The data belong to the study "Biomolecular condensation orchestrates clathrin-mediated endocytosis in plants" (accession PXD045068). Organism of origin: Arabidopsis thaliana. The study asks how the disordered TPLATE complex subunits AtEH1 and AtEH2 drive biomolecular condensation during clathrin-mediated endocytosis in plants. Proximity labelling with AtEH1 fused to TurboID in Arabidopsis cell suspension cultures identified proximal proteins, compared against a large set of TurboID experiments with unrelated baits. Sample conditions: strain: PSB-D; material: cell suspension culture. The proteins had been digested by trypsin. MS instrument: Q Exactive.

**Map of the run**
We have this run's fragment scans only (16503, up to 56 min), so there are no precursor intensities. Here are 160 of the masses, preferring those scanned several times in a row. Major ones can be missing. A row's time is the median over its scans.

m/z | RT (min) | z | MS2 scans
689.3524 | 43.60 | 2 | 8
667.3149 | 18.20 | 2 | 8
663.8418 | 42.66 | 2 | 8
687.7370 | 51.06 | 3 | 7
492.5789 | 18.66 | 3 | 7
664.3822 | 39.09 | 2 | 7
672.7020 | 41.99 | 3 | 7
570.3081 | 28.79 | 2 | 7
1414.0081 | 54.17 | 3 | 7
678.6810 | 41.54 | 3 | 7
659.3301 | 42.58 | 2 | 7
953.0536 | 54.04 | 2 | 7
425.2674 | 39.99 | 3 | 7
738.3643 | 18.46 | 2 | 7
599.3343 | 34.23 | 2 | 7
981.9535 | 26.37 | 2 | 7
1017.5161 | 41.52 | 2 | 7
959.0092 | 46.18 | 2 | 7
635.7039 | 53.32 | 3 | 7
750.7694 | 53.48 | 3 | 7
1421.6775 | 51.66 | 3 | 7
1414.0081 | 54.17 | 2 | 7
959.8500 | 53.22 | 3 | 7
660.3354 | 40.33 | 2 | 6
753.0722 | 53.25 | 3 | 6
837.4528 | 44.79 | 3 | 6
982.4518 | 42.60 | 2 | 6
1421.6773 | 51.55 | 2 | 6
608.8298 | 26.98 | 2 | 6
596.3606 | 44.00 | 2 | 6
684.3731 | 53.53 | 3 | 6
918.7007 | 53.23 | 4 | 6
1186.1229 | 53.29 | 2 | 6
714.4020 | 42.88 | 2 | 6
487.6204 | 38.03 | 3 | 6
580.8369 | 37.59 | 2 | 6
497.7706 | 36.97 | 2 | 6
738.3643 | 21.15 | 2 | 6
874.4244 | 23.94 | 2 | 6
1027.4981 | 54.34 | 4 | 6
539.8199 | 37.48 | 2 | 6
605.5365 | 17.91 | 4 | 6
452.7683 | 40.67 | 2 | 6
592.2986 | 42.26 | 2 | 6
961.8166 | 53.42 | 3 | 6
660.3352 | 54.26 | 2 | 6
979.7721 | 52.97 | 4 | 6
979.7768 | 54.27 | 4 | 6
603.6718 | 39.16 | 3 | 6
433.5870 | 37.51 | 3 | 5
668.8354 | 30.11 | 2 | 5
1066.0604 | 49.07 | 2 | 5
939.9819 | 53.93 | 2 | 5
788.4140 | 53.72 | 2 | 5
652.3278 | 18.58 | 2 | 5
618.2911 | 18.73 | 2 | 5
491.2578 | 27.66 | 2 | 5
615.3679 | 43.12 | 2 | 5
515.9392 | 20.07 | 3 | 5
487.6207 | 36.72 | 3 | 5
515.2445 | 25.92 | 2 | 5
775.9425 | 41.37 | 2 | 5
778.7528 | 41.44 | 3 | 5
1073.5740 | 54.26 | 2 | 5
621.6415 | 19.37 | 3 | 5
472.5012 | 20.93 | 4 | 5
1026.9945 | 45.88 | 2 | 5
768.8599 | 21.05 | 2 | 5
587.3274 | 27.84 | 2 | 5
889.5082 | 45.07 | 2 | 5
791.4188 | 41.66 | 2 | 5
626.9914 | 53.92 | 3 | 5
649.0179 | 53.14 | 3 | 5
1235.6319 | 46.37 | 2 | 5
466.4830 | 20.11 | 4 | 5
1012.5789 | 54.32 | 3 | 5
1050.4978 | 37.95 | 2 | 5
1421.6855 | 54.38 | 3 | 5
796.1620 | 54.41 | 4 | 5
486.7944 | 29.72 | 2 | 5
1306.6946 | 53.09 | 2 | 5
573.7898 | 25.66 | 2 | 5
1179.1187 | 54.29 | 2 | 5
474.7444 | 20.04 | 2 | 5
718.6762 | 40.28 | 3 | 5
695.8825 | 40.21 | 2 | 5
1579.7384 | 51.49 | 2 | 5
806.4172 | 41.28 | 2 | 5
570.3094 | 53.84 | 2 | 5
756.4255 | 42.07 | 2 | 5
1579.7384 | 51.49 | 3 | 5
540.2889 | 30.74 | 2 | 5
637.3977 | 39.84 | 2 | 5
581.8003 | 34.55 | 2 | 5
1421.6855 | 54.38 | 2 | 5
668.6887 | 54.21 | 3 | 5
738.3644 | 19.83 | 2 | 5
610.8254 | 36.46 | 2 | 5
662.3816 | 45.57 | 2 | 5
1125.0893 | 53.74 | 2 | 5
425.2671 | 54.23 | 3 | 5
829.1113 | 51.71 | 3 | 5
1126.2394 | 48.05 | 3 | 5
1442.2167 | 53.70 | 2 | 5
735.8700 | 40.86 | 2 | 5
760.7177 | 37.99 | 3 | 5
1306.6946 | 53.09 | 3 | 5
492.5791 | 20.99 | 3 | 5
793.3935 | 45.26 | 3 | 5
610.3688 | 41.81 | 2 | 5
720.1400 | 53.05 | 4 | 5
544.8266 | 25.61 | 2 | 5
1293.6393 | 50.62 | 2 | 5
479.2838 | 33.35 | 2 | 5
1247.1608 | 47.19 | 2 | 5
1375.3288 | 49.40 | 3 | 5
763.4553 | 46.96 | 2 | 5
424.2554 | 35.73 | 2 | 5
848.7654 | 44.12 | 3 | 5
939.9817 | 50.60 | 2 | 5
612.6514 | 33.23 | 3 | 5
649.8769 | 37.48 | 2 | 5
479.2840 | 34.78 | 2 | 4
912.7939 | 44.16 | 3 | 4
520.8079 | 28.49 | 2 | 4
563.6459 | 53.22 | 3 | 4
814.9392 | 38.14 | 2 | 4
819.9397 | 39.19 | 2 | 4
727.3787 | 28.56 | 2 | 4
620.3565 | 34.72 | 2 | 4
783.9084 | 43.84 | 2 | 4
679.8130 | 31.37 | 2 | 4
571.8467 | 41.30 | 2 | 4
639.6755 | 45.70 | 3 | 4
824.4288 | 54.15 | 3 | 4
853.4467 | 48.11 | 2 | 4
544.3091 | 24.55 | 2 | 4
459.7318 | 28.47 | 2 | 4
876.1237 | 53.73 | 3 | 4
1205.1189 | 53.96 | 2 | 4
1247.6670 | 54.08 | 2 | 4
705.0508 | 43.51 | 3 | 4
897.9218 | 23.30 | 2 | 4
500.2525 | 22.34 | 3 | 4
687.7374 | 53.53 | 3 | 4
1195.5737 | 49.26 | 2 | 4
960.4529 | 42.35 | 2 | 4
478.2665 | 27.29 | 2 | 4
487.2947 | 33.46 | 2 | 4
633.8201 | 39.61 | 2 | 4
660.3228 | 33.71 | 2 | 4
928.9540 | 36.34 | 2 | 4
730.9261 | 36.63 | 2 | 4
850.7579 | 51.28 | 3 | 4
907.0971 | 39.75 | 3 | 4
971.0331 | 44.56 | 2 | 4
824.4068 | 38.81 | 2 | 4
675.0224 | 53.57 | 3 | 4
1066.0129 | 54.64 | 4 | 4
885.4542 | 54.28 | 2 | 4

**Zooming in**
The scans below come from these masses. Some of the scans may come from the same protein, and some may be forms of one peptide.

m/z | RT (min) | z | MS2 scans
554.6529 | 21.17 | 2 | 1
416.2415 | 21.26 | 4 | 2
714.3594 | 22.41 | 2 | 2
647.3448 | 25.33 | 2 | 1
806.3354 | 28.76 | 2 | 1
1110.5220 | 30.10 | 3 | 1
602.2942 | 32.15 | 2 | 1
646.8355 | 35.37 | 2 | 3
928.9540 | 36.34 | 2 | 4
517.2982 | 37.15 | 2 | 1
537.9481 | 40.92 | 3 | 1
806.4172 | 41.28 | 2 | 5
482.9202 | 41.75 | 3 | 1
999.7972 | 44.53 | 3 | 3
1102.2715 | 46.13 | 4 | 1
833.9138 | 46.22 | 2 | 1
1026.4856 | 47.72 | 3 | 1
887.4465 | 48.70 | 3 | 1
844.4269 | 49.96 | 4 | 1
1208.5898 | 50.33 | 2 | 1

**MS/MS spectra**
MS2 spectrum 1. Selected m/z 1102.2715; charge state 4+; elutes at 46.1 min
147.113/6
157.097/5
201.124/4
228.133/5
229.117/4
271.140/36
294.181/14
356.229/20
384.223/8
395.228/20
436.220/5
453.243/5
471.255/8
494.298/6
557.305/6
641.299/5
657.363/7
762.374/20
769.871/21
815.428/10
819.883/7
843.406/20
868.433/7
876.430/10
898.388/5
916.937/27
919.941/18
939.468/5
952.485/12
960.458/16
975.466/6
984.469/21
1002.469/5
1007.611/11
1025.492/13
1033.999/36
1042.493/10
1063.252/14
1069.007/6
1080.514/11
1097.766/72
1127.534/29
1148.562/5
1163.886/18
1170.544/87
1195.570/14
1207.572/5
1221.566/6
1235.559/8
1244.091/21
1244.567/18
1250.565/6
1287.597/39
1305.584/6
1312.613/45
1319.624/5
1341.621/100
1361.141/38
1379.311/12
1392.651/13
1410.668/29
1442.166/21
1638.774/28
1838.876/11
Explained peaks: 1341.621 is y36³⁺; 1170.544 is b22²⁺; 1097.766 is p-H2O⁴⁺; 1312.613 is y35³⁺; 1287.597 is y23²⁺; 1361.141 is y24²⁺; 1033.999 is b19²⁺; 271.140 is b3; 1410.668 is y12; 1638.774 is y14; 916.937 is b17²⁺; 1442.166 is b27²⁺; 1244.091 is y22²⁺; 984.469 is y17²⁺; 769.871 is b15²⁺; 762.374 is y13²⁺; 395.228 is y3; 843.406 is b16²⁺; 356.229 is a4; 919.941 is y16²⁺; 960.458 is b18²⁺; 1195.570 is y10; 1063.252 is y38⁴⁺; 294.181 is y2; 1025.492 is b19-NH3²⁺; 1392.651 is b14-NH3; 952.485 is y8; 1379.311 is y37³⁺; 1838.876 is y16; 876.430 is y15²⁺; 815.428 is y7; 1042.493 is y27³⁺; 384.223 is b4; 1235.559 is y22-NH3²⁺; 471.255 is b5; 819.883 is y14²⁺; 657.363 is y5; 494.298 is y4; 1250.565 is b35³⁺; 147.113 is y1; 1069.007 is b20-NH3²⁺; 975.466 is y17-H2O²⁺; 228.133 is int. NL; 453.243 is b5-H2O; 157.097 is b2; 641.299 is b13²⁺; 201.124 is int. LS; 229.117 is int. DI
Top hit: VGNLSSGATEHDIKEFFSFSGEVESIDIQSNEHSAYVTFK (0.99)
Source protein: Binding partner of ACD11 1 (BPA1, Q9LFD5)

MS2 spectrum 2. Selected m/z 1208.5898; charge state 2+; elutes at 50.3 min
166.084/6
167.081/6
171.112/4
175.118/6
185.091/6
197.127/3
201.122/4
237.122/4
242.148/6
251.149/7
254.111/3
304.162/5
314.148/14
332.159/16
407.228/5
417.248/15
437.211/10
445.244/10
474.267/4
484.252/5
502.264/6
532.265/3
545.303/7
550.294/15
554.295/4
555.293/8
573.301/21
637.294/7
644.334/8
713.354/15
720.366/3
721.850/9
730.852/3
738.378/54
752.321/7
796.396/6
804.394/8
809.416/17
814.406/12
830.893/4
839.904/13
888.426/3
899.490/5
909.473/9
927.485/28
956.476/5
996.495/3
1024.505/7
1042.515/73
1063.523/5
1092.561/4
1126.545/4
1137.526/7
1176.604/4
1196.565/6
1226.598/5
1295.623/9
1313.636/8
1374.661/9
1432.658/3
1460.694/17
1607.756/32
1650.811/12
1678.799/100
Explained peaks: 1678.799 is b15; 1042.515 is b9; 738.378 is y7; 1607.756 is b14; 927.485 is b8; 573.301 is int. PSFLGA; 809.416 is y8; 1460.694 is b13; 332.159 is int. PSF; 713.354 is b6; 550.294 is b5; 314.148 is int. PSF-H2O; 839.904 is b15²⁺; 1650.811 is a15; 814.406 is b7; 437.211 is b4; 445.244 is int. PSFL; 1295.623 is b12-H2O; 909.473 is b8-H2O; 1374.661 is y13; 721.850 is b13-H2O²⁺; 1313.636 is b12; 804.394 is b14²⁺; 251.149 is b2; 637.294 is int. PSSFFA; 1024.505 is b9-H2O; 167.081 is int. PS-H2O; 185.091 is int. PS; 796.396 is b7-H2O; 166.084 is y1; 242.148 is int. LGA; 502.264 is int. PSFLG; 407.228 is y4; 899.490 is a8; 1226.598 is b11; 956.476 is y9; 237.122 is y2; 171.112 is int. LG; 554.295 is y5; 830.893 is b15-H2O²⁺; 888.426 is b16²⁺; 720.366 is y7-H2O; 730.852 is b13²⁺
Top hit: LHGEIYTLDPSSFFAPSFLGAF (0.99)
Source protein: 2-oxoglutarate and iron-dependent oxygenase domain-containing protein ICU11 (ICU11, Q3ED68)

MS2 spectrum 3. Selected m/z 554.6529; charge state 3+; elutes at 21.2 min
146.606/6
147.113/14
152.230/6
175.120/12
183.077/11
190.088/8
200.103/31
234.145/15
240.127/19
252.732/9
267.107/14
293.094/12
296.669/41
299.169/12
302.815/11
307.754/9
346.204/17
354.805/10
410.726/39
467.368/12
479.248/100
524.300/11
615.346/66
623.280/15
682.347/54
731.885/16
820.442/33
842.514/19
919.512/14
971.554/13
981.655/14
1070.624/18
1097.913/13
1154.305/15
Explained peaks: 479.248 is b4; 615.346 is y6; 296.669 is b5²⁺; 410.726 is b7²⁺; 820.442 is b7; 842.514 is y8; 240.127 is b4²⁺; 1070.624 is y10; 346.204 is b6²⁺; 234.145 is y2; 919.512 is b8; 147.113 is y1; 971.554 is y9; 299.169 is y6-H2O²⁺
Top hit: RGQHIVEVKPQGVSK (0.99)
Source protein: Probable alpha,alpha-trehalose-phosphate synthase [UDP-forming] 11 (TPS11, Q9ZV48) (or a close relative)

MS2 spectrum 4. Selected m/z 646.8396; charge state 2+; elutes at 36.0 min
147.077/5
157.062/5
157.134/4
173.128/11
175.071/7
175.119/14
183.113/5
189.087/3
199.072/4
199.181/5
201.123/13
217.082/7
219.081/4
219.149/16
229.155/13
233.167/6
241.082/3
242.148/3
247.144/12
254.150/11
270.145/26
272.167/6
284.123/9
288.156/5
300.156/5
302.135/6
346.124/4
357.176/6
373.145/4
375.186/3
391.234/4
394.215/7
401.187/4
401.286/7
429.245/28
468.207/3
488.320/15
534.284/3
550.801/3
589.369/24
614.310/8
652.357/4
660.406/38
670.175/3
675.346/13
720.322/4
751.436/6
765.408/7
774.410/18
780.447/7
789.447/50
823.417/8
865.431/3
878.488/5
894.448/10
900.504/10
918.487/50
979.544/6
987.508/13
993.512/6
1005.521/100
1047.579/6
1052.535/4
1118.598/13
Explained peaks: 1005.521 is y9; 918.487 is y8; 789.447 is y7; 660.406 is y6; 270.145 is b3-H2O; 589.369 is y5; 488.320 is y4; 175.119 is y1; 987.508 is y9-H2O; 201.123 is int. SL; 1118.598 is y10; 173.128 is int. SL-CO; 284.123 is int. EAT-H2O; 175.071 is b2; 217.082 is int. SE; 401.286 is y3; 357.176 is b4-H2O; 302.135 is int. EAT; 288.156 is b3; 157.062 is b2-H2O; 183.113 is int. SL-H2O; 147.077 is a2; 346.124 is int. SEE; 199.072 is int. SE-H2O; 550.801 is y10-H2O²⁺; 375.186 is b4; 189.087 is int. TS
Top hit: SSLSEEATSLLR (0.99)
Source protein: DNA primase (POLA3, F4JZZ1)

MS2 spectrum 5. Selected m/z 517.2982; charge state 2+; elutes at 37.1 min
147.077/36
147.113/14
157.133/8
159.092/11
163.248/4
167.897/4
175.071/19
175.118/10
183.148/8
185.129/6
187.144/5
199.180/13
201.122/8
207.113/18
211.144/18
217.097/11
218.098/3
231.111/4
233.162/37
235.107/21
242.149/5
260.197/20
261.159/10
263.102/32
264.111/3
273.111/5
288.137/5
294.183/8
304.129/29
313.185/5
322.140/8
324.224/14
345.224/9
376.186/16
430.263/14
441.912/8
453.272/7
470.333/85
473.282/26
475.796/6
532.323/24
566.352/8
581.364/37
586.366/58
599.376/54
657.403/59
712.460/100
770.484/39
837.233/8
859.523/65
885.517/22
Explained peaks: 712.460 is y6; 470.333 is y4; 859.523 is y7; 599.376 is y5; 581.364 is y5-H2O; 233.162 is int. FL-CO; 147.077 is a2; 304.129 is b3-H2O; 235.107 is int. SF; 260.197 is y2; 175.071 is b2; 211.144 is int. PL; 207.113 is int. SF-CO; 430.263 is y7²⁺; 147.113 is y1; 217.097 is int. SF-H2O; 261.159 is int. FL; 322.140 is b3; 183.148 is int. PL-CO; 453.272 is int. LEPL
Top hit: SSFLEPLLK (0.99)
Source protein: DNA primase (POLA3, F4JZZ1)

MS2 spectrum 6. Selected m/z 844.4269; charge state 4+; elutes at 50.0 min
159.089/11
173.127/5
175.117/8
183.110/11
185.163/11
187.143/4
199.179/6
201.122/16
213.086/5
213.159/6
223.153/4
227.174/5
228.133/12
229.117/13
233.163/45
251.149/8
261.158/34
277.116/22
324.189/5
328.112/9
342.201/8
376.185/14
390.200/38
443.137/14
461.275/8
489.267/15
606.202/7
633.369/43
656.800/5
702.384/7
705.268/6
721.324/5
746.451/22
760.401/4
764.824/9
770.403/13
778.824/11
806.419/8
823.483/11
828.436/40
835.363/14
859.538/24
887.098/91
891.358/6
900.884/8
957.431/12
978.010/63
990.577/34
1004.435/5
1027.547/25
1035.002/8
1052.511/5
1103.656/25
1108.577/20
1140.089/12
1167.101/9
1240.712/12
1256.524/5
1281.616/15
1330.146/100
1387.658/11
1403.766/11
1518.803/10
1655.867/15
Explained peaks: 1330.146 is y21²⁺; 887.098 is y21³⁺; 978.010 is y15²⁺; 233.163 is a2; 633.369 is y5; 828.436 is y13²⁺; 390.200 is b3; 990.577 is y8; 261.158 is b2; 1027.547 is y16²⁺; 1103.656 is y9; 859.538 is y7; 277.116 is int. FE; 746.451 is y6; 201.122 is int. EV-CO; 1655.867 is y13; 1281.616 is y20²⁺; 489.267 is b4; 443.137 is int. PDDD; 376.185 is int. FEV; 229.117 is int. EV; 228.133 is int. LN; 1240.712 is y10; 1403.766 is y11; 185.163 is int. VL-CO; 159.089 is immonium W; 1518.803 is y12; 328.112 is int. PDD; 461.275 is a4; 342.201 is int. EVL; 251.149 is int. IH; 175.117 is y1; 606.202 is int. PDDDY; 702.384 is y11²⁺; 705.268 is int. PDDDYV; 199.179 is int. IL-CO; 213.159 is int. VL; 324.189 is int. EVL-H2O; 213.086 is int. PD; 227.174 is int. IL; 223.153 is int. IH-CO
Top hit: IFEVLNPDDDYVWIHDYHLMILPTFLR (0.99)
Source protein: Probable alpha,alpha-trehalose-phosphate synthase [UDP-forming] 11 (TPS11, Q9ZV48)

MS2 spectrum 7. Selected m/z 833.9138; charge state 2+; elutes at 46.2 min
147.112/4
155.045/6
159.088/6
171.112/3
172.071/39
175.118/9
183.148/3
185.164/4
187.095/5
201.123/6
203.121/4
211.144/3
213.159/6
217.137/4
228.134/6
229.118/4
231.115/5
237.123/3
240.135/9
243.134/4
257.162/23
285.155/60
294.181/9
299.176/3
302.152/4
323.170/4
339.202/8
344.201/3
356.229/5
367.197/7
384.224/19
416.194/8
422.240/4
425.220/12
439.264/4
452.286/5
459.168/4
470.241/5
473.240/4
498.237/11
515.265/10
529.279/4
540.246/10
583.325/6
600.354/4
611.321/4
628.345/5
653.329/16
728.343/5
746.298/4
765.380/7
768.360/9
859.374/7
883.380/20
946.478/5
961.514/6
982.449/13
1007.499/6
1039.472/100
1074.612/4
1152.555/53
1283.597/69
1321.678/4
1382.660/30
Explained peaks: 1039.472 is y9; 1283.597 is y11; 285.155 is b3; 1152.555 is y10; 172.071 is b2; 1382.660 is y12; 257.162 is a3; 883.380 is y7; 384.224 is b4; 653.329 is y5; 982.449 is y8; 425.220 is y3; 498.237 is b5-NH3; 540.246 is y4; 515.265 is b5; 768.360 is y6; 294.181 is y2; 367.197 is b4-NH3; 201.123 is int. DL-CO; 213.159 is int. IV; 155.045 is b2-NH3; 228.134 is int. NI; 231.115 is int. VM; 356.229 is a4; 628.345 is b6; 611.321 is b6-NH3; 147.112 is y1; 203.121 is int. VM-CO; 600.354 is a6; 185.164 is int. IV-CO; 229.118 is int. DL; 302.152 is int. MLG; 459.168 is int. DDLD; 344.201 is int. IVM; 171.112 is int. LG
Top hit: GNIVMLGVDDLDMFK (0.99)
Source protein: Probable alpha,alpha-trehalose-phosphate synthase [UDP-forming] 11 (TPS11, Q9ZV48)

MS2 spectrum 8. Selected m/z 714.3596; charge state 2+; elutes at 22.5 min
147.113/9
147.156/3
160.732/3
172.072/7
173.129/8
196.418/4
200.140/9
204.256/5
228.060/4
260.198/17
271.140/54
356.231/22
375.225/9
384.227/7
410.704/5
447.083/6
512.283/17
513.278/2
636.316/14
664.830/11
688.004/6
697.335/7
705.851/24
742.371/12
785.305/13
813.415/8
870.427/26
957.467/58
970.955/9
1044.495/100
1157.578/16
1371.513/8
Relative to scan 1, this peptide measures about 2978.35 Da lighter. Shared peaks include scan 1's b3, b4 and y1.
Explained peaks: 1044.495 is y10; 957.467 is y9; 271.140 is b3; 870.427 is y8; 705.851 is p-NH3²⁺; 356.231 is a4; 512.283 is y4; 260.198 is y2; 1157.578 is y11; 636.316 is y12²⁺; 742.371 is y6; 664.830 is y13²⁺; 147.113 is y1; 375.225 is y3; 813.415 is y7; 172.072 is int. GN; 384.227 is b4
Top hit: VGNLSSGATEHDIK (0.99)
Source protein: Binding partner of ACD11 1 (BPA1, Q9LFD5)

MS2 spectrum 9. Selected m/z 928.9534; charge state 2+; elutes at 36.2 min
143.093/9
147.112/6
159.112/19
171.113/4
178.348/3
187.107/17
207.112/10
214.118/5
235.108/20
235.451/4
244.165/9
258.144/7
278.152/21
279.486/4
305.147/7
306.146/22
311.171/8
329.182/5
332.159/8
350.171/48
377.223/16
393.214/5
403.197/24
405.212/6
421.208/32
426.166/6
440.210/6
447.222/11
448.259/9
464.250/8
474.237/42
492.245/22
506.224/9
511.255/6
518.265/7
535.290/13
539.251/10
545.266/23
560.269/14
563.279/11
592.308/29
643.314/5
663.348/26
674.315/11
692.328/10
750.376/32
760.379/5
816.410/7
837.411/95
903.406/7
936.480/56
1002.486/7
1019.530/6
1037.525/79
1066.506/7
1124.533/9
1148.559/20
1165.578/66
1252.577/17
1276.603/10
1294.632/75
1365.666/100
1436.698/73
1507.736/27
Explained peaks: 1365.666 is y14; 837.411 is y9; 1037.525 is y11; 1294.632 is y13; 1436.698 is y15; 1165.578 is y12; 936.480 is y10; 350.171 is b3; 474.237 is b5-H2O; 750.376 is y8; 421.208 is b4; 592.308 is y6; 1507.736 is y16; 663.348 is y7; 403.197 is b4-H2O; 545.266 is b6-H2O; 492.245 is b5; 306.146 is int. YAA; 278.152 is y2; 1148.559 is y12-NH3; 235.108 is int. YA; 159.112 is a2; 187.107 is b2; 377.223 is y3; 535.290 is y5; 674.315 is b7-H2O; 563.279 is b6; 692.328 is b7; 1276.603 is y13-H2O; 207.112 is int. YA-CO; 448.259 is y4; 332.159 is b3-H2O; 311.171 is int. QTV-H2O; 464.250 is a5; 1002.486 is b10-H2O; 518.265 is y5-NH3; 903.406 is b9-H2O; 258.144 is int. SAV; 405.212 is int. VYAA; 1019.530 is y11-H2O; 147.112 is y1; 393.214 is a4; 214.118 is int. AAA; 329.182 is int. QTV; 171.113 is int. AV
Top hit: SVYAAAEQTVSSAGSAVMK (0.99)
Source protein: Binding partner of ACD11 1 (BPA1, Q9LFD5)

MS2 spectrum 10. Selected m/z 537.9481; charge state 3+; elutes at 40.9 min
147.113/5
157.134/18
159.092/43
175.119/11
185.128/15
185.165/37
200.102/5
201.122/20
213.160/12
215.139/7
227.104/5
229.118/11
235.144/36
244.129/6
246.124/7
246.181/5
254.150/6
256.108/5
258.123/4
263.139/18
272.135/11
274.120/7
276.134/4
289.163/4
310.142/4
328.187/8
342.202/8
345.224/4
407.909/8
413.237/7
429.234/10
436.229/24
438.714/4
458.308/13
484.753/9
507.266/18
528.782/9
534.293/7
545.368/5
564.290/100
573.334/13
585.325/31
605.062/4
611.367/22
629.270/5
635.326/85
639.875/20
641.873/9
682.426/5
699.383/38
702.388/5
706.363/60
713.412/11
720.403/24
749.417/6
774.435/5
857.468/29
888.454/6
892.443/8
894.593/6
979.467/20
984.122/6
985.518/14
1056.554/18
Explained peaks: 564.290 is y5; 635.326 is y6; 706.363 is y7; 159.092 is immonium W; 235.144 is a2; 436.229 is y3; 979.467 is y9; 263.139 is b2; 507.266 is y4; 175.119 is y1; 272.135 is y2-NH3; 892.443 is y8; 274.120 is int. SW; 215.139 is int. LT; 534.293 is b5; 246.124 is int. SW-CO; 888.454 is b8-H2O; 244.129 is int. GVS; 256.108 is int. SW-H2O; 200.102 is int. AAG; 702.388 is b7-H2O; 289.163 is y2; 258.123 is int. WA; 276.134 is int. GAF
Top hit: YVLTGVSWAAGAFNR (0.99)
Source protein: Binding partner of ACD11 1 (BPA1, Q9LFD5)
Another precursor seems to contribute: LVDILAQHFDIVAR, 3+, precursor 537.31. Ions: 213.160 is b2; 328.187 is b3; 345.224 is y3; 458.308 is y4; 573.334 is y5; 720.403 is y6; 857.468 is y7; 985.518 is y8; 1056.554 is y9

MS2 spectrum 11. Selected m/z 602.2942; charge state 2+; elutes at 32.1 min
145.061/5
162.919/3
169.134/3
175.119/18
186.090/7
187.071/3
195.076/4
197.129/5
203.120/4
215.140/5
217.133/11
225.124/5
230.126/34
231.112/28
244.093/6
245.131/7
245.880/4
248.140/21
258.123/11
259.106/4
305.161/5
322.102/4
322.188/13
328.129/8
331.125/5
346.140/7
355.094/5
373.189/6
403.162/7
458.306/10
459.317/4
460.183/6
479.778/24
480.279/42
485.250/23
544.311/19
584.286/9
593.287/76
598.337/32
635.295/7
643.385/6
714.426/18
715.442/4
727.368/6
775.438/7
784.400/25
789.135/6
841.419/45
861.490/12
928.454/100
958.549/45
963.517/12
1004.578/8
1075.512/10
Explained peaks: 928.454 is y8; 593.287 is p-H2O²⁺; 841.419 is y7; 598.337 is y4; 784.400 is y6; 485.250 is y3; 248.140 is a2; 175.119 is y1; 322.188 is y2; 258.123 is b2-H2O; 1075.512 is y9; 346.140 is b3-NH3; 403.162 is b4-NH3; 727.368 is y5; 460.183 is b5-NH3; 244.093 is int. GGE; 331.125 is int. SGGE; 305.161 is y2-NH3; 259.106 is b2-NH3; 187.071 is int. GE
Top hit: QFSGGELYFR (0.99)
Source protein: 2-oxoglutarate and iron-dependent oxygenase domain-containing protein ICU11 (ICU11, Q3ED68)
Another precursor seems to contribute: SGVPFQQGLIR, 2+, precursor 601.34. Ions: 145.061 is b2; 458.306 is y4; 714.426 is y6; 861.490 is y7; 958.549 is y8

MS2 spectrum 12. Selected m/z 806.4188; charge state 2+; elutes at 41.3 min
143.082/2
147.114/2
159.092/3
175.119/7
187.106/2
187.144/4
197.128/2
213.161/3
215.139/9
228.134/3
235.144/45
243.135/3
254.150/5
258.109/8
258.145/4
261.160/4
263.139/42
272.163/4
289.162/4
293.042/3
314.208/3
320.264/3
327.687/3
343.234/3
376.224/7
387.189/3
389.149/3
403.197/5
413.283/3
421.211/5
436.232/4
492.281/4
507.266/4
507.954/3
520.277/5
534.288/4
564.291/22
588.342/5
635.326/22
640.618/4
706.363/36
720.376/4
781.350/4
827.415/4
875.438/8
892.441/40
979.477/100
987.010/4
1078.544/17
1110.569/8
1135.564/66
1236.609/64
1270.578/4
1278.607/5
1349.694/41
The same neutral mass as scan 10, at another charge and at about the same time. Shared peaks include scan 10's y2, y3, y4, y5, y6, y7, y8 and y9.
Explained peaks: 979.477 is y9; 1135.564 is y11; 1236.609 is y12; 235.144 is a2; 263.139 is b2; 1349.694 is y13; 892.441 is y8; 706.363 is y7; 564.291 is y5; 635.326 is y6; 1078.544 is y10; 215.139 is int. LT; 175.119 is y1; 376.224 is b3; 254.150 is int. LTG-H2O; 436.232 is y3; 258.145 is int. TGV; 534.288 is b5; 289.162 is y2; 272.163 is int. LTG; 507.266 is y4; 187.144 is int. LT-CO; 213.161 is int. VL; 314.208 is int. VLT; 159.092 is immonium W; 197.128 is int. LT-H2O; 143.082 is int. AA; 187.106 is int. VS
Top hit: YVLTGVSWAAGAFNR (0.99)
Source protein: Binding partner of ACD11 1 (BPA1, Q9LFD5)

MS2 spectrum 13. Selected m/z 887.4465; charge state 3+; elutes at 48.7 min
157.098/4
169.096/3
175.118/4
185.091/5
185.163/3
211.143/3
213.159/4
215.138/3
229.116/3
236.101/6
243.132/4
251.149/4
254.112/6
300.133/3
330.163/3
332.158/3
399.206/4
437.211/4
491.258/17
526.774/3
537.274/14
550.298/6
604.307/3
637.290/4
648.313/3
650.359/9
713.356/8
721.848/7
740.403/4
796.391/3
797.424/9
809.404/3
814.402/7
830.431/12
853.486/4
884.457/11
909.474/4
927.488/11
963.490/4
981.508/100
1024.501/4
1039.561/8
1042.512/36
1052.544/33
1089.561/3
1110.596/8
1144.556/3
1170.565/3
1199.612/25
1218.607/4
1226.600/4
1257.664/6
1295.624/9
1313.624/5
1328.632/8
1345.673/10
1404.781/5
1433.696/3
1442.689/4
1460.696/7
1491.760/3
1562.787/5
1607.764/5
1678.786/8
Explained peaks: 981.508 is y9; 1042.512 is b9; 1052.544 is y10; 1199.612 is y11; 491.258 is y9²⁺; 537.274 is y5; 927.488 is b8; 884.457 is y8; 1295.624 is b12-H2O; 797.424 is y7; 650.359 is y6; 713.356 is b6; 1678.786 is b15; 814.402 is b7; 721.848 is b13-H2O²⁺; 1460.696 is b13; 550.298 is b5; 1313.624 is b12; 185.091 is int. PS; 1607.764 is b14; 175.118 is y1; 243.132 is int. EI; 1442.689 is b13-H2O; 251.149 is b2; 437.211 is b4; 909.474 is b8-H2O; 1226.600 is b11; 1024.501 is b9-H2O; 963.490 is y9-H2O; 637.290 is int. PSSFFA; 526.774 is y10²⁺; 796.391 is b7-H2O; 215.138 is int. TL; 648.313 is b12-H2O²⁺; 169.096 is int. AP; 330.163 is int. TLD; 809.404 is y15²⁺; 229.116 is int. LD; 332.158 is int. PSF
Top hit: LHGEIYTLDPSSFFAPSFLGAFSR via the M+1 peak (0.99)
Source protein: 2-oxoglutarate and iron-dependent oxygenase domain-containing protein ICU11 (ICU11, Q3ED68)

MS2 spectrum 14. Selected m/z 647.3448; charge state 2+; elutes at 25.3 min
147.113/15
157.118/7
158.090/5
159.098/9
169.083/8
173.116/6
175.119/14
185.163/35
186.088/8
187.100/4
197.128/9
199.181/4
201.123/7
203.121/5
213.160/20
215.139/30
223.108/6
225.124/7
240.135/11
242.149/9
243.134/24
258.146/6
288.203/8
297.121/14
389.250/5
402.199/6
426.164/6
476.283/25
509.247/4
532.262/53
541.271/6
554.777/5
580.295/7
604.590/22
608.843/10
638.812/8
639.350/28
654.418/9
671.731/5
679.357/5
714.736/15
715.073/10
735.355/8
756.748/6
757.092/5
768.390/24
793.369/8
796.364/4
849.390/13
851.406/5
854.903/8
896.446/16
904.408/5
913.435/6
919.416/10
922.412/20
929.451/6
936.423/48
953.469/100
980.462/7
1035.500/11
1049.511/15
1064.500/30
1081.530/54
Explained peaks: 953.469 is y8; 1081.530 is y9; 532.262 is y9-H2O²⁺; 185.163 is a2; 1064.500 is y9-NH3; 215.139 is int. TL; 639.350 is y5; 476.283 is y4; 768.390 is y6; 213.160 is b2; 896.446 is y7; 175.119 is y1; 197.128 is int. TL-H2O; 242.149 is int. LQ; 186.088 is int. QG; 288.203 is y2; 541.271 is y9²⁺; 389.250 is y3; 158.090 is y1-NH3
Top hit: VLQGQEYSTLR (0.99)
Source protein: Auxin response factor 2 (ARF2, Q94JM3)

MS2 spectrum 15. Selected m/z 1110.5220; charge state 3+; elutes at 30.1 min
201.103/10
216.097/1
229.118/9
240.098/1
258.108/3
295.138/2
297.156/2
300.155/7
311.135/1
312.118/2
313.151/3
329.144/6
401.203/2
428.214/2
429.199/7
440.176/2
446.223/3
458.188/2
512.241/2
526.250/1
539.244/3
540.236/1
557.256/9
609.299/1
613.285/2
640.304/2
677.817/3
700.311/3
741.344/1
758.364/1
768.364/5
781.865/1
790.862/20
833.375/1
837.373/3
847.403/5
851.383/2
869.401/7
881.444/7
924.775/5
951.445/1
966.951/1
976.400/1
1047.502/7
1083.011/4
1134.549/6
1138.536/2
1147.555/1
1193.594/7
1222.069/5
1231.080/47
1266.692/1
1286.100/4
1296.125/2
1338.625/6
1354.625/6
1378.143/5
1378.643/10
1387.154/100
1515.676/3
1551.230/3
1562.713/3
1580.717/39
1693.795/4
Explained peaks: 1387.154 is y25²⁺; 1231.080 is y22²⁺; 1580.717 is y14; 790.862 is y14²⁺; 1378.643 is y25-NH3²⁺; 557.256 is b5; 229.118 is b2; 1047.502 is y9; 869.401 is b8; 429.199 is b4; 300.155 is b3; 329.144 is int. AEQ; 1354.625 is y12; 1338.625 is y24²⁺; 1134.549 is y10; 847.403 is y15²⁺; 1378.143 is y25-H2O²⁺; 1222.069 is y22-H2O²⁺; 1286.100 is y23-H2O²⁺; 1083.011 is y19²⁺; 1693.795 is y15; 1551.230 is y28²⁺; 1562.713 is y14-H2O; 700.311 is y6; 258.108 is int. EQ; 837.373 is y7; 677.817 is y12²⁺; 313.151 is int. QPS; 539.244 is b5-H2O; 458.188 is int. EAEQ; 640.304 is y11-H2O²⁺; 851.383 is b8-H2O; 401.203 is a4; 295.138 is int. QPS-H2O; 297.156 is int. QPA; 613.285 is y5; 1138.536 is y20-NH3²⁺; 240.098 is int. EQ-H2O; 741.344 is b7; 311.135 is int. AEQ-H2O; 966.951 is y17-NH3²⁺; 781.865 is y14-H2O²⁺; 540.236 is b5-NH3; 216.097 is int. SQ; 609.299 is int. PSQPAQ; 526.250 is y4
Top hit: VEAEQPSQPAQSQQQLPEGYSPIHSSEYSK (0.99)
Source protein: Binding partner of ACD11 1 (BPA1, Q9LFD5)

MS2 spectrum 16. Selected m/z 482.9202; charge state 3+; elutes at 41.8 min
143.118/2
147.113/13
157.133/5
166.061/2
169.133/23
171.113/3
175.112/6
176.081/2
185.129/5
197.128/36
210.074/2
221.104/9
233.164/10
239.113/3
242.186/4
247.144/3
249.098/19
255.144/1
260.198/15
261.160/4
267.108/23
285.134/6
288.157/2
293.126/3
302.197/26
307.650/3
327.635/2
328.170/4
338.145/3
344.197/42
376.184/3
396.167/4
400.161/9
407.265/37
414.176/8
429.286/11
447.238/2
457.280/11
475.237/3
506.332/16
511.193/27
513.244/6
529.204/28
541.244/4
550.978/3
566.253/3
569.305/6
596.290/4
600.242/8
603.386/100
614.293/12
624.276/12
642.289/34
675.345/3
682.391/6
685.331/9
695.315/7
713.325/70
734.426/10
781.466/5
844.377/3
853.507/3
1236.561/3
Explained peaks: 603.386 is y5; 713.325 is b6; 344.197 is int. PVF; 407.265 is y3; 197.128 is int. PV; 642.289 is b5; 529.204 is b4; 511.193 is b4-H2O; 302.197 is y5²⁺; 267.108 is b2; 169.133 is int. PV-CO; 249.098 is b2-H2O; 506.332 is y4; 260.198 is y2; 147.113 is y1; 614.293 is a5; 624.276 is b5-H2O; 457.280 is int. PVFL; 233.164 is int. FL-CO; 734.426 is y6; 685.331 is a6; 400.161 is int. HFD; 414.176 is b3; 695.315 is b6-H2O; 285.134 is int. HF; 513.244 is int. HFDL; 185.129 is int. LA; 157.133 is int. LA-CO; 396.167 is b3-H2O; 242.186 is y2-H2O; 261.160 is int. FL; 328.170 is int. MPV; 247.144 is int. VF; 376.184 is int. FDL; 475.237 is int. MPVF; 239.113 is a2
Top hit: EHFDLAMPVFLK (0.99)
Source protein: Expansin-A4 (EXPA4, O48818)

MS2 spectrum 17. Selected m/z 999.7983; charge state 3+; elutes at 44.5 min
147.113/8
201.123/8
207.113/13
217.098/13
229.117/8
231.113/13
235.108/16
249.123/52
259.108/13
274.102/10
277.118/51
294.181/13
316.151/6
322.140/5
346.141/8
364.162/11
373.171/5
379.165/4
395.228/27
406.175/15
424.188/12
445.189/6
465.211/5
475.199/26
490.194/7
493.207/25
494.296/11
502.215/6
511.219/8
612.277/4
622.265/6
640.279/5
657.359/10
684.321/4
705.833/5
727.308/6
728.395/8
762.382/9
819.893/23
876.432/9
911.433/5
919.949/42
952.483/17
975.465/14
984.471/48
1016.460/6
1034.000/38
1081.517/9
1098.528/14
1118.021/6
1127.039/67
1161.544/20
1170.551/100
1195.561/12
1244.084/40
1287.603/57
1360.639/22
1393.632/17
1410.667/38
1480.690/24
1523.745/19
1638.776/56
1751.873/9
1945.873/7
Relative to scan 1, the neutral mass is about 1408.68 Da lighter. Shared peaks include scan 1's y13²⁺, y14, y14²⁺, y15²⁺, y16²⁺, y17²⁺, y22²⁺ and y23²⁺.
Explained peaks: 1170.551 is y21²⁺; 1127.039 is y20²⁺; 1287.603 is y23²⁺; 1638.776 is y14; 249.123 is a2; 277.118 is b2; 984.471 is y17²⁺; 919.949 is y16²⁺; 1244.084 is y22²⁺; 1034.000 is y18²⁺; 1410.667 is y12; 395.228 is y3; 493.207 is b4-H2O; 819.893 is y14²⁺; 1161.544 is y21-H2O²⁺; 1523.745 is y13; 1393.632 is y12-NH3; 952.483 is y8; 235.108 is int. FS; 406.175 is b3-H2O; 1098.528 is y19²⁺; 975.465 is y17-H2O²⁺; 294.181 is y2; 259.108 is b2-H2O; 207.113 is int. FS-CO; 217.098 is int. FS-H2O; 424.188 is b3; 1195.561 is y10; 494.296 is y4; 274.102 is int. SGE; 657.359 is y5; 876.432 is y15²⁺; 762.382 is y13²⁺; 1081.517 is y9; 1751.873 is y15; 229.117 is int. EV; 147.113 is y1; 728.395 is y6; 201.123 is int. SI; 511.219 is b4; 1118.021 is y20-H2O²⁺; 727.308 is b6-H2O; 316.151 is int. VES; 445.189 is int. EVES; 911.433 is y16-NH3²⁺; 640.279 is b5-H2O; 322.140 is int. SFS; 705.833 is y12²⁺; 373.171 is int. SGEV
Top hit: EFFSFSGEVESIDIQSNEHSAYVTFK (0.99)
Source protein: Binding partner of ACD11 1 (BPA1, Q9LFD5)

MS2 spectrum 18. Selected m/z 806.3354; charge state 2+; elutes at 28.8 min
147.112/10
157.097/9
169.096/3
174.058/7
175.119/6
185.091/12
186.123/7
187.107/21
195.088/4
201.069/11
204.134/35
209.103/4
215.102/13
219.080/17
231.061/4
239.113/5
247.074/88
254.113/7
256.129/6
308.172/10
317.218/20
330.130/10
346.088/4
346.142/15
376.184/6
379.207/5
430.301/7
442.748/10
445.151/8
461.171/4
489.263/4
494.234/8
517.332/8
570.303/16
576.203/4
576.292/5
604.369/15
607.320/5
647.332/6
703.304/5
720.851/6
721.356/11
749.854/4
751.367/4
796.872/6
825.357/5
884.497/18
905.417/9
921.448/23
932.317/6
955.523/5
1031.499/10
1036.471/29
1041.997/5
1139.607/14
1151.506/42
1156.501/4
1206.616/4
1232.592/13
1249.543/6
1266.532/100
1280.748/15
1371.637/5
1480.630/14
Explained peaks: 1266.532 is y12; 247.074 is b2; 1151.506 is y11; 204.134 is y2; 1036.471 is y10; 921.448 is y9; 187.107 is y2-NH3; 317.218 is y3; 219.080 is a2; 346.142 is b3; 604.369 is y6; 1480.630 is y14; 215.102 is int. DV; 330.130 is int. DVD; 147.112 is y1; 517.332 is y5; 430.301 is y4; 186.123 is y2-H2O; 461.171 is b4; 576.203 is b5; 231.061 is int. DD; 346.088 is int. DDD
Top hit: MDVDDDDSDSSLLGK (0.99)
Source protein: DNA primase (POLA3, F4JZZ1)

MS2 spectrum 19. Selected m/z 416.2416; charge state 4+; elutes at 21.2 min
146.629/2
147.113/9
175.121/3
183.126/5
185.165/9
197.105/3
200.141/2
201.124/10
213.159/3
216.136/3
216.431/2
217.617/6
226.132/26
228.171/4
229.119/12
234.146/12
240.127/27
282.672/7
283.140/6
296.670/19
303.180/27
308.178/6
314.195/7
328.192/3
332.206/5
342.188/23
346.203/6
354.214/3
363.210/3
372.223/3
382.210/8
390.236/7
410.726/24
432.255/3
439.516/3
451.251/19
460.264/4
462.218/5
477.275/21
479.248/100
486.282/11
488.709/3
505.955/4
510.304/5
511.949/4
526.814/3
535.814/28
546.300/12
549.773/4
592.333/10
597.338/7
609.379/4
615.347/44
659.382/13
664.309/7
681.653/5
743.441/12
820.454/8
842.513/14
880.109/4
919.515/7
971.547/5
The same neutral mass as scan 3, in a different charge state and at about the same time. Shared peaks include scan 3's b7, b7²⁺, b8, y1, y2, y6, y8 and y9.
Explained peaks: 479.248 is b4; 615.347 is y6; 535.814 is y10²⁺; 240.127 is b4²⁺; 410.726 is b7²⁺; 342.188 is b3; 477.275 is y9-H2O²⁺; 296.670 is b5²⁺; 451.251 is b8-H2O²⁺; 842.513 is y8; 234.146 is y2; 229.119 is int. VE; 743.441 is y7; 486.282 is y9²⁺; 201.124 is int. VE-CO; 592.333 is b5; 185.165 is int. IV-CO; 147.113 is y1; 382.210 is int. PQGV; 820.454 is b7; 390.236 is y4; 597.338 is y6-H2O; 919.515 is b8; 314.195 is a3; 308.178 is y6²⁺; 283.140 is int. PQG; 346.203 is b6²⁺; 971.547 is y9; 462.218 is b4-NH3; 228.171 is int. VK; 460.264 is b8²⁺; 505.955 is b14³⁺; 216.136 is y2-H2O; 354.214 is int. KPQ; 526.814 is y10-H2O²⁺; 372.223 is y7²⁺; 213.159 is int. IV; 197.105 is b2-NH3
Top hit: RGQHIVEVKPQGVSK (0.99)
Source protein: Probable alpha,alpha-trehalose-phosphate synthase [UDP-forming] 11 (TPS11, Q9ZV48) (or a close relative)

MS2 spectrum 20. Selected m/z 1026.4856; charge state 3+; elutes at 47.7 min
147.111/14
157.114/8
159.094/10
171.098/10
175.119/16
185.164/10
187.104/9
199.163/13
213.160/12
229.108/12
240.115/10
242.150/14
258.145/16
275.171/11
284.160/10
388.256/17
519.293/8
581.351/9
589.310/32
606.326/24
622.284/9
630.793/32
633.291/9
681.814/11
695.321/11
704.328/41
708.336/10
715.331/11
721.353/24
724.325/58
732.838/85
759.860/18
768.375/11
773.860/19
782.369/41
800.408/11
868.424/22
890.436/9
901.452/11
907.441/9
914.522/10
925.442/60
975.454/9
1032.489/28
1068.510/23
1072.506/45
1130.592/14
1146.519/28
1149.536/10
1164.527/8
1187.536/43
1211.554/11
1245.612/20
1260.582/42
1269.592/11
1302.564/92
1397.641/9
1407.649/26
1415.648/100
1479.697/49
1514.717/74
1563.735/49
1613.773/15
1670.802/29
Explained peaks: 1415.648 is y12; 1302.564 is y11; 732.838 is b13²⁺; 1514.717 is y13; 925.442 is y8; 724.325 is b13-NH3²⁺; 1563.735 is b14; 1072.506 is y9; 1187.536 is y10; 1260.582 is b11; 704.328 is b12²⁺; 782.369 is b14²⁺; 589.310 is b5; 630.793 is b11²⁺; 1670.802 is y15; 1032.489 is b9; 1407.649 is b12; 606.326 is y5; 721.353 is y6; 868.424 is y7; 773.860 is b14-NH3²⁺; 388.256 is y3; 258.145 is y2-NH3; 1613.773 is y14; 242.150 is int. LQ; 147.111 is y1; 213.160 is int. VL; 275.171 is y2; 800.408 is b7; 695.321 is b12-H2O²⁺; 901.452 is b8; 284.160 is b3-H2O; 185.164 is int. VL-CO; 708.336 is y12²⁺; 622.284 is b11-NH3²⁺; 907.441 is y8-H2O; 1397.641 is y12-H2O; 519.293 is y4
Top hit: STIMRPNTMNNFGVVLDDFGFDSMLQK (0.99)
Source protein: 2-oxoglutarate and iron-dependent oxygenase domain-containing protein ICU11 (ICU11, Q3ED68)

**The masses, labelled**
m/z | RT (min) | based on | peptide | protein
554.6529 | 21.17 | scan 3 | RGQHIVEVKPQGVSK | TPS11 (or a close relative)
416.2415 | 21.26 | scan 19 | RGQHIVEVKPQGVSK | TPS11 (or a close relative)
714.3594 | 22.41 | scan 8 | VGNLSSGATEHDIK | BPA1
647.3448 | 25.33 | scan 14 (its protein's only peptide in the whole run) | VLQGQEYSTLR | ARF2 (rests on one peptide)
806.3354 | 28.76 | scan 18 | MDVDDDDSDSSLLGK | POLA3
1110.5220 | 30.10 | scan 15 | VEAEQPSQPAQSQQQLPEGYSPIHSSEYSK | BPA1
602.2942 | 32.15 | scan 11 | QFSGGELYFR | ICU11
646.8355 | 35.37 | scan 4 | SSLSEEATSLLR | POLA3
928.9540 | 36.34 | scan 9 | SVYAAAEQTVSSAGSAVMK | BPA1
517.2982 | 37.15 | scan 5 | SSFLEPLLK | POLA3
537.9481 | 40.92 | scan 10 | YVLTGVSWAAGAFNR | BPA1
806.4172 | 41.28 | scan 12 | YVLTGVSWAAGAFNR | BPA1
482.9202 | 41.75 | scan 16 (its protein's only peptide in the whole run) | EHFDLAMPVFLK | EXPA4 (rests on one peptide)
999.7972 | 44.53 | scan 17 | EFFSFSGEVESIDIQSNEHSAYVTFK | BPA1
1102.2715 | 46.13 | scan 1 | VGNLSSGATEHDIKEFFSFSGEVESIDIQSNEHSAYVTFK | BPA1
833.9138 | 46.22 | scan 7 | GNIVMLGVDDLDMFK | TPS11
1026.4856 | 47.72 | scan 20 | STIMRPNTMNNFGVVLDDFGFDSMLQK | ICU11
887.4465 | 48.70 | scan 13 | LHGEIYTLDPSSFFAPSFLGAFSR via the M+1 peak | ICU11
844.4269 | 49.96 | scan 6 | IFEVLNPDDDYVWIHDYHLMILPTFLR | TPS11
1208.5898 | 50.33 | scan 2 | LHGEIYTLDPSSFFAPSFLGAF | ICU11

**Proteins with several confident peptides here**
- Scans 1, 8, 9, 10, 12, 15 and 17: 6 peptides of Binding partner of ACD11 1 (BPA1, Q9LFD5). These scans cover residues 10-49, 178-196, 199-213 and 229-258 of its 259 residues.
- Scans 2, 11, 13 and 20: 4 peptides of 2-oxoglutarate and iron-dependent oxygenase domain-containing protein ICU11 (ICU11, Q3ED68). These scans cover residues 121-144, 191-217 and 275-284 of its 397 residues.
- Scans 3, 6, 7 and 19: 3 peptides of Probable alpha,alpha-trehalose-phosphate synthase [UDP-forming] 11 (TPS11, Q9ZV48). These scans cover residues 182-208, 324-338 and 736-750 of its 862 residues. 1 of the peptides could also come from a close relative.
- Scans 4, 5 and 18: 3 peptides of DNA primase (POLA3, F4JZZ1). These scans cover residues 295-306, 399-413 and 420-428 of its 451 residues.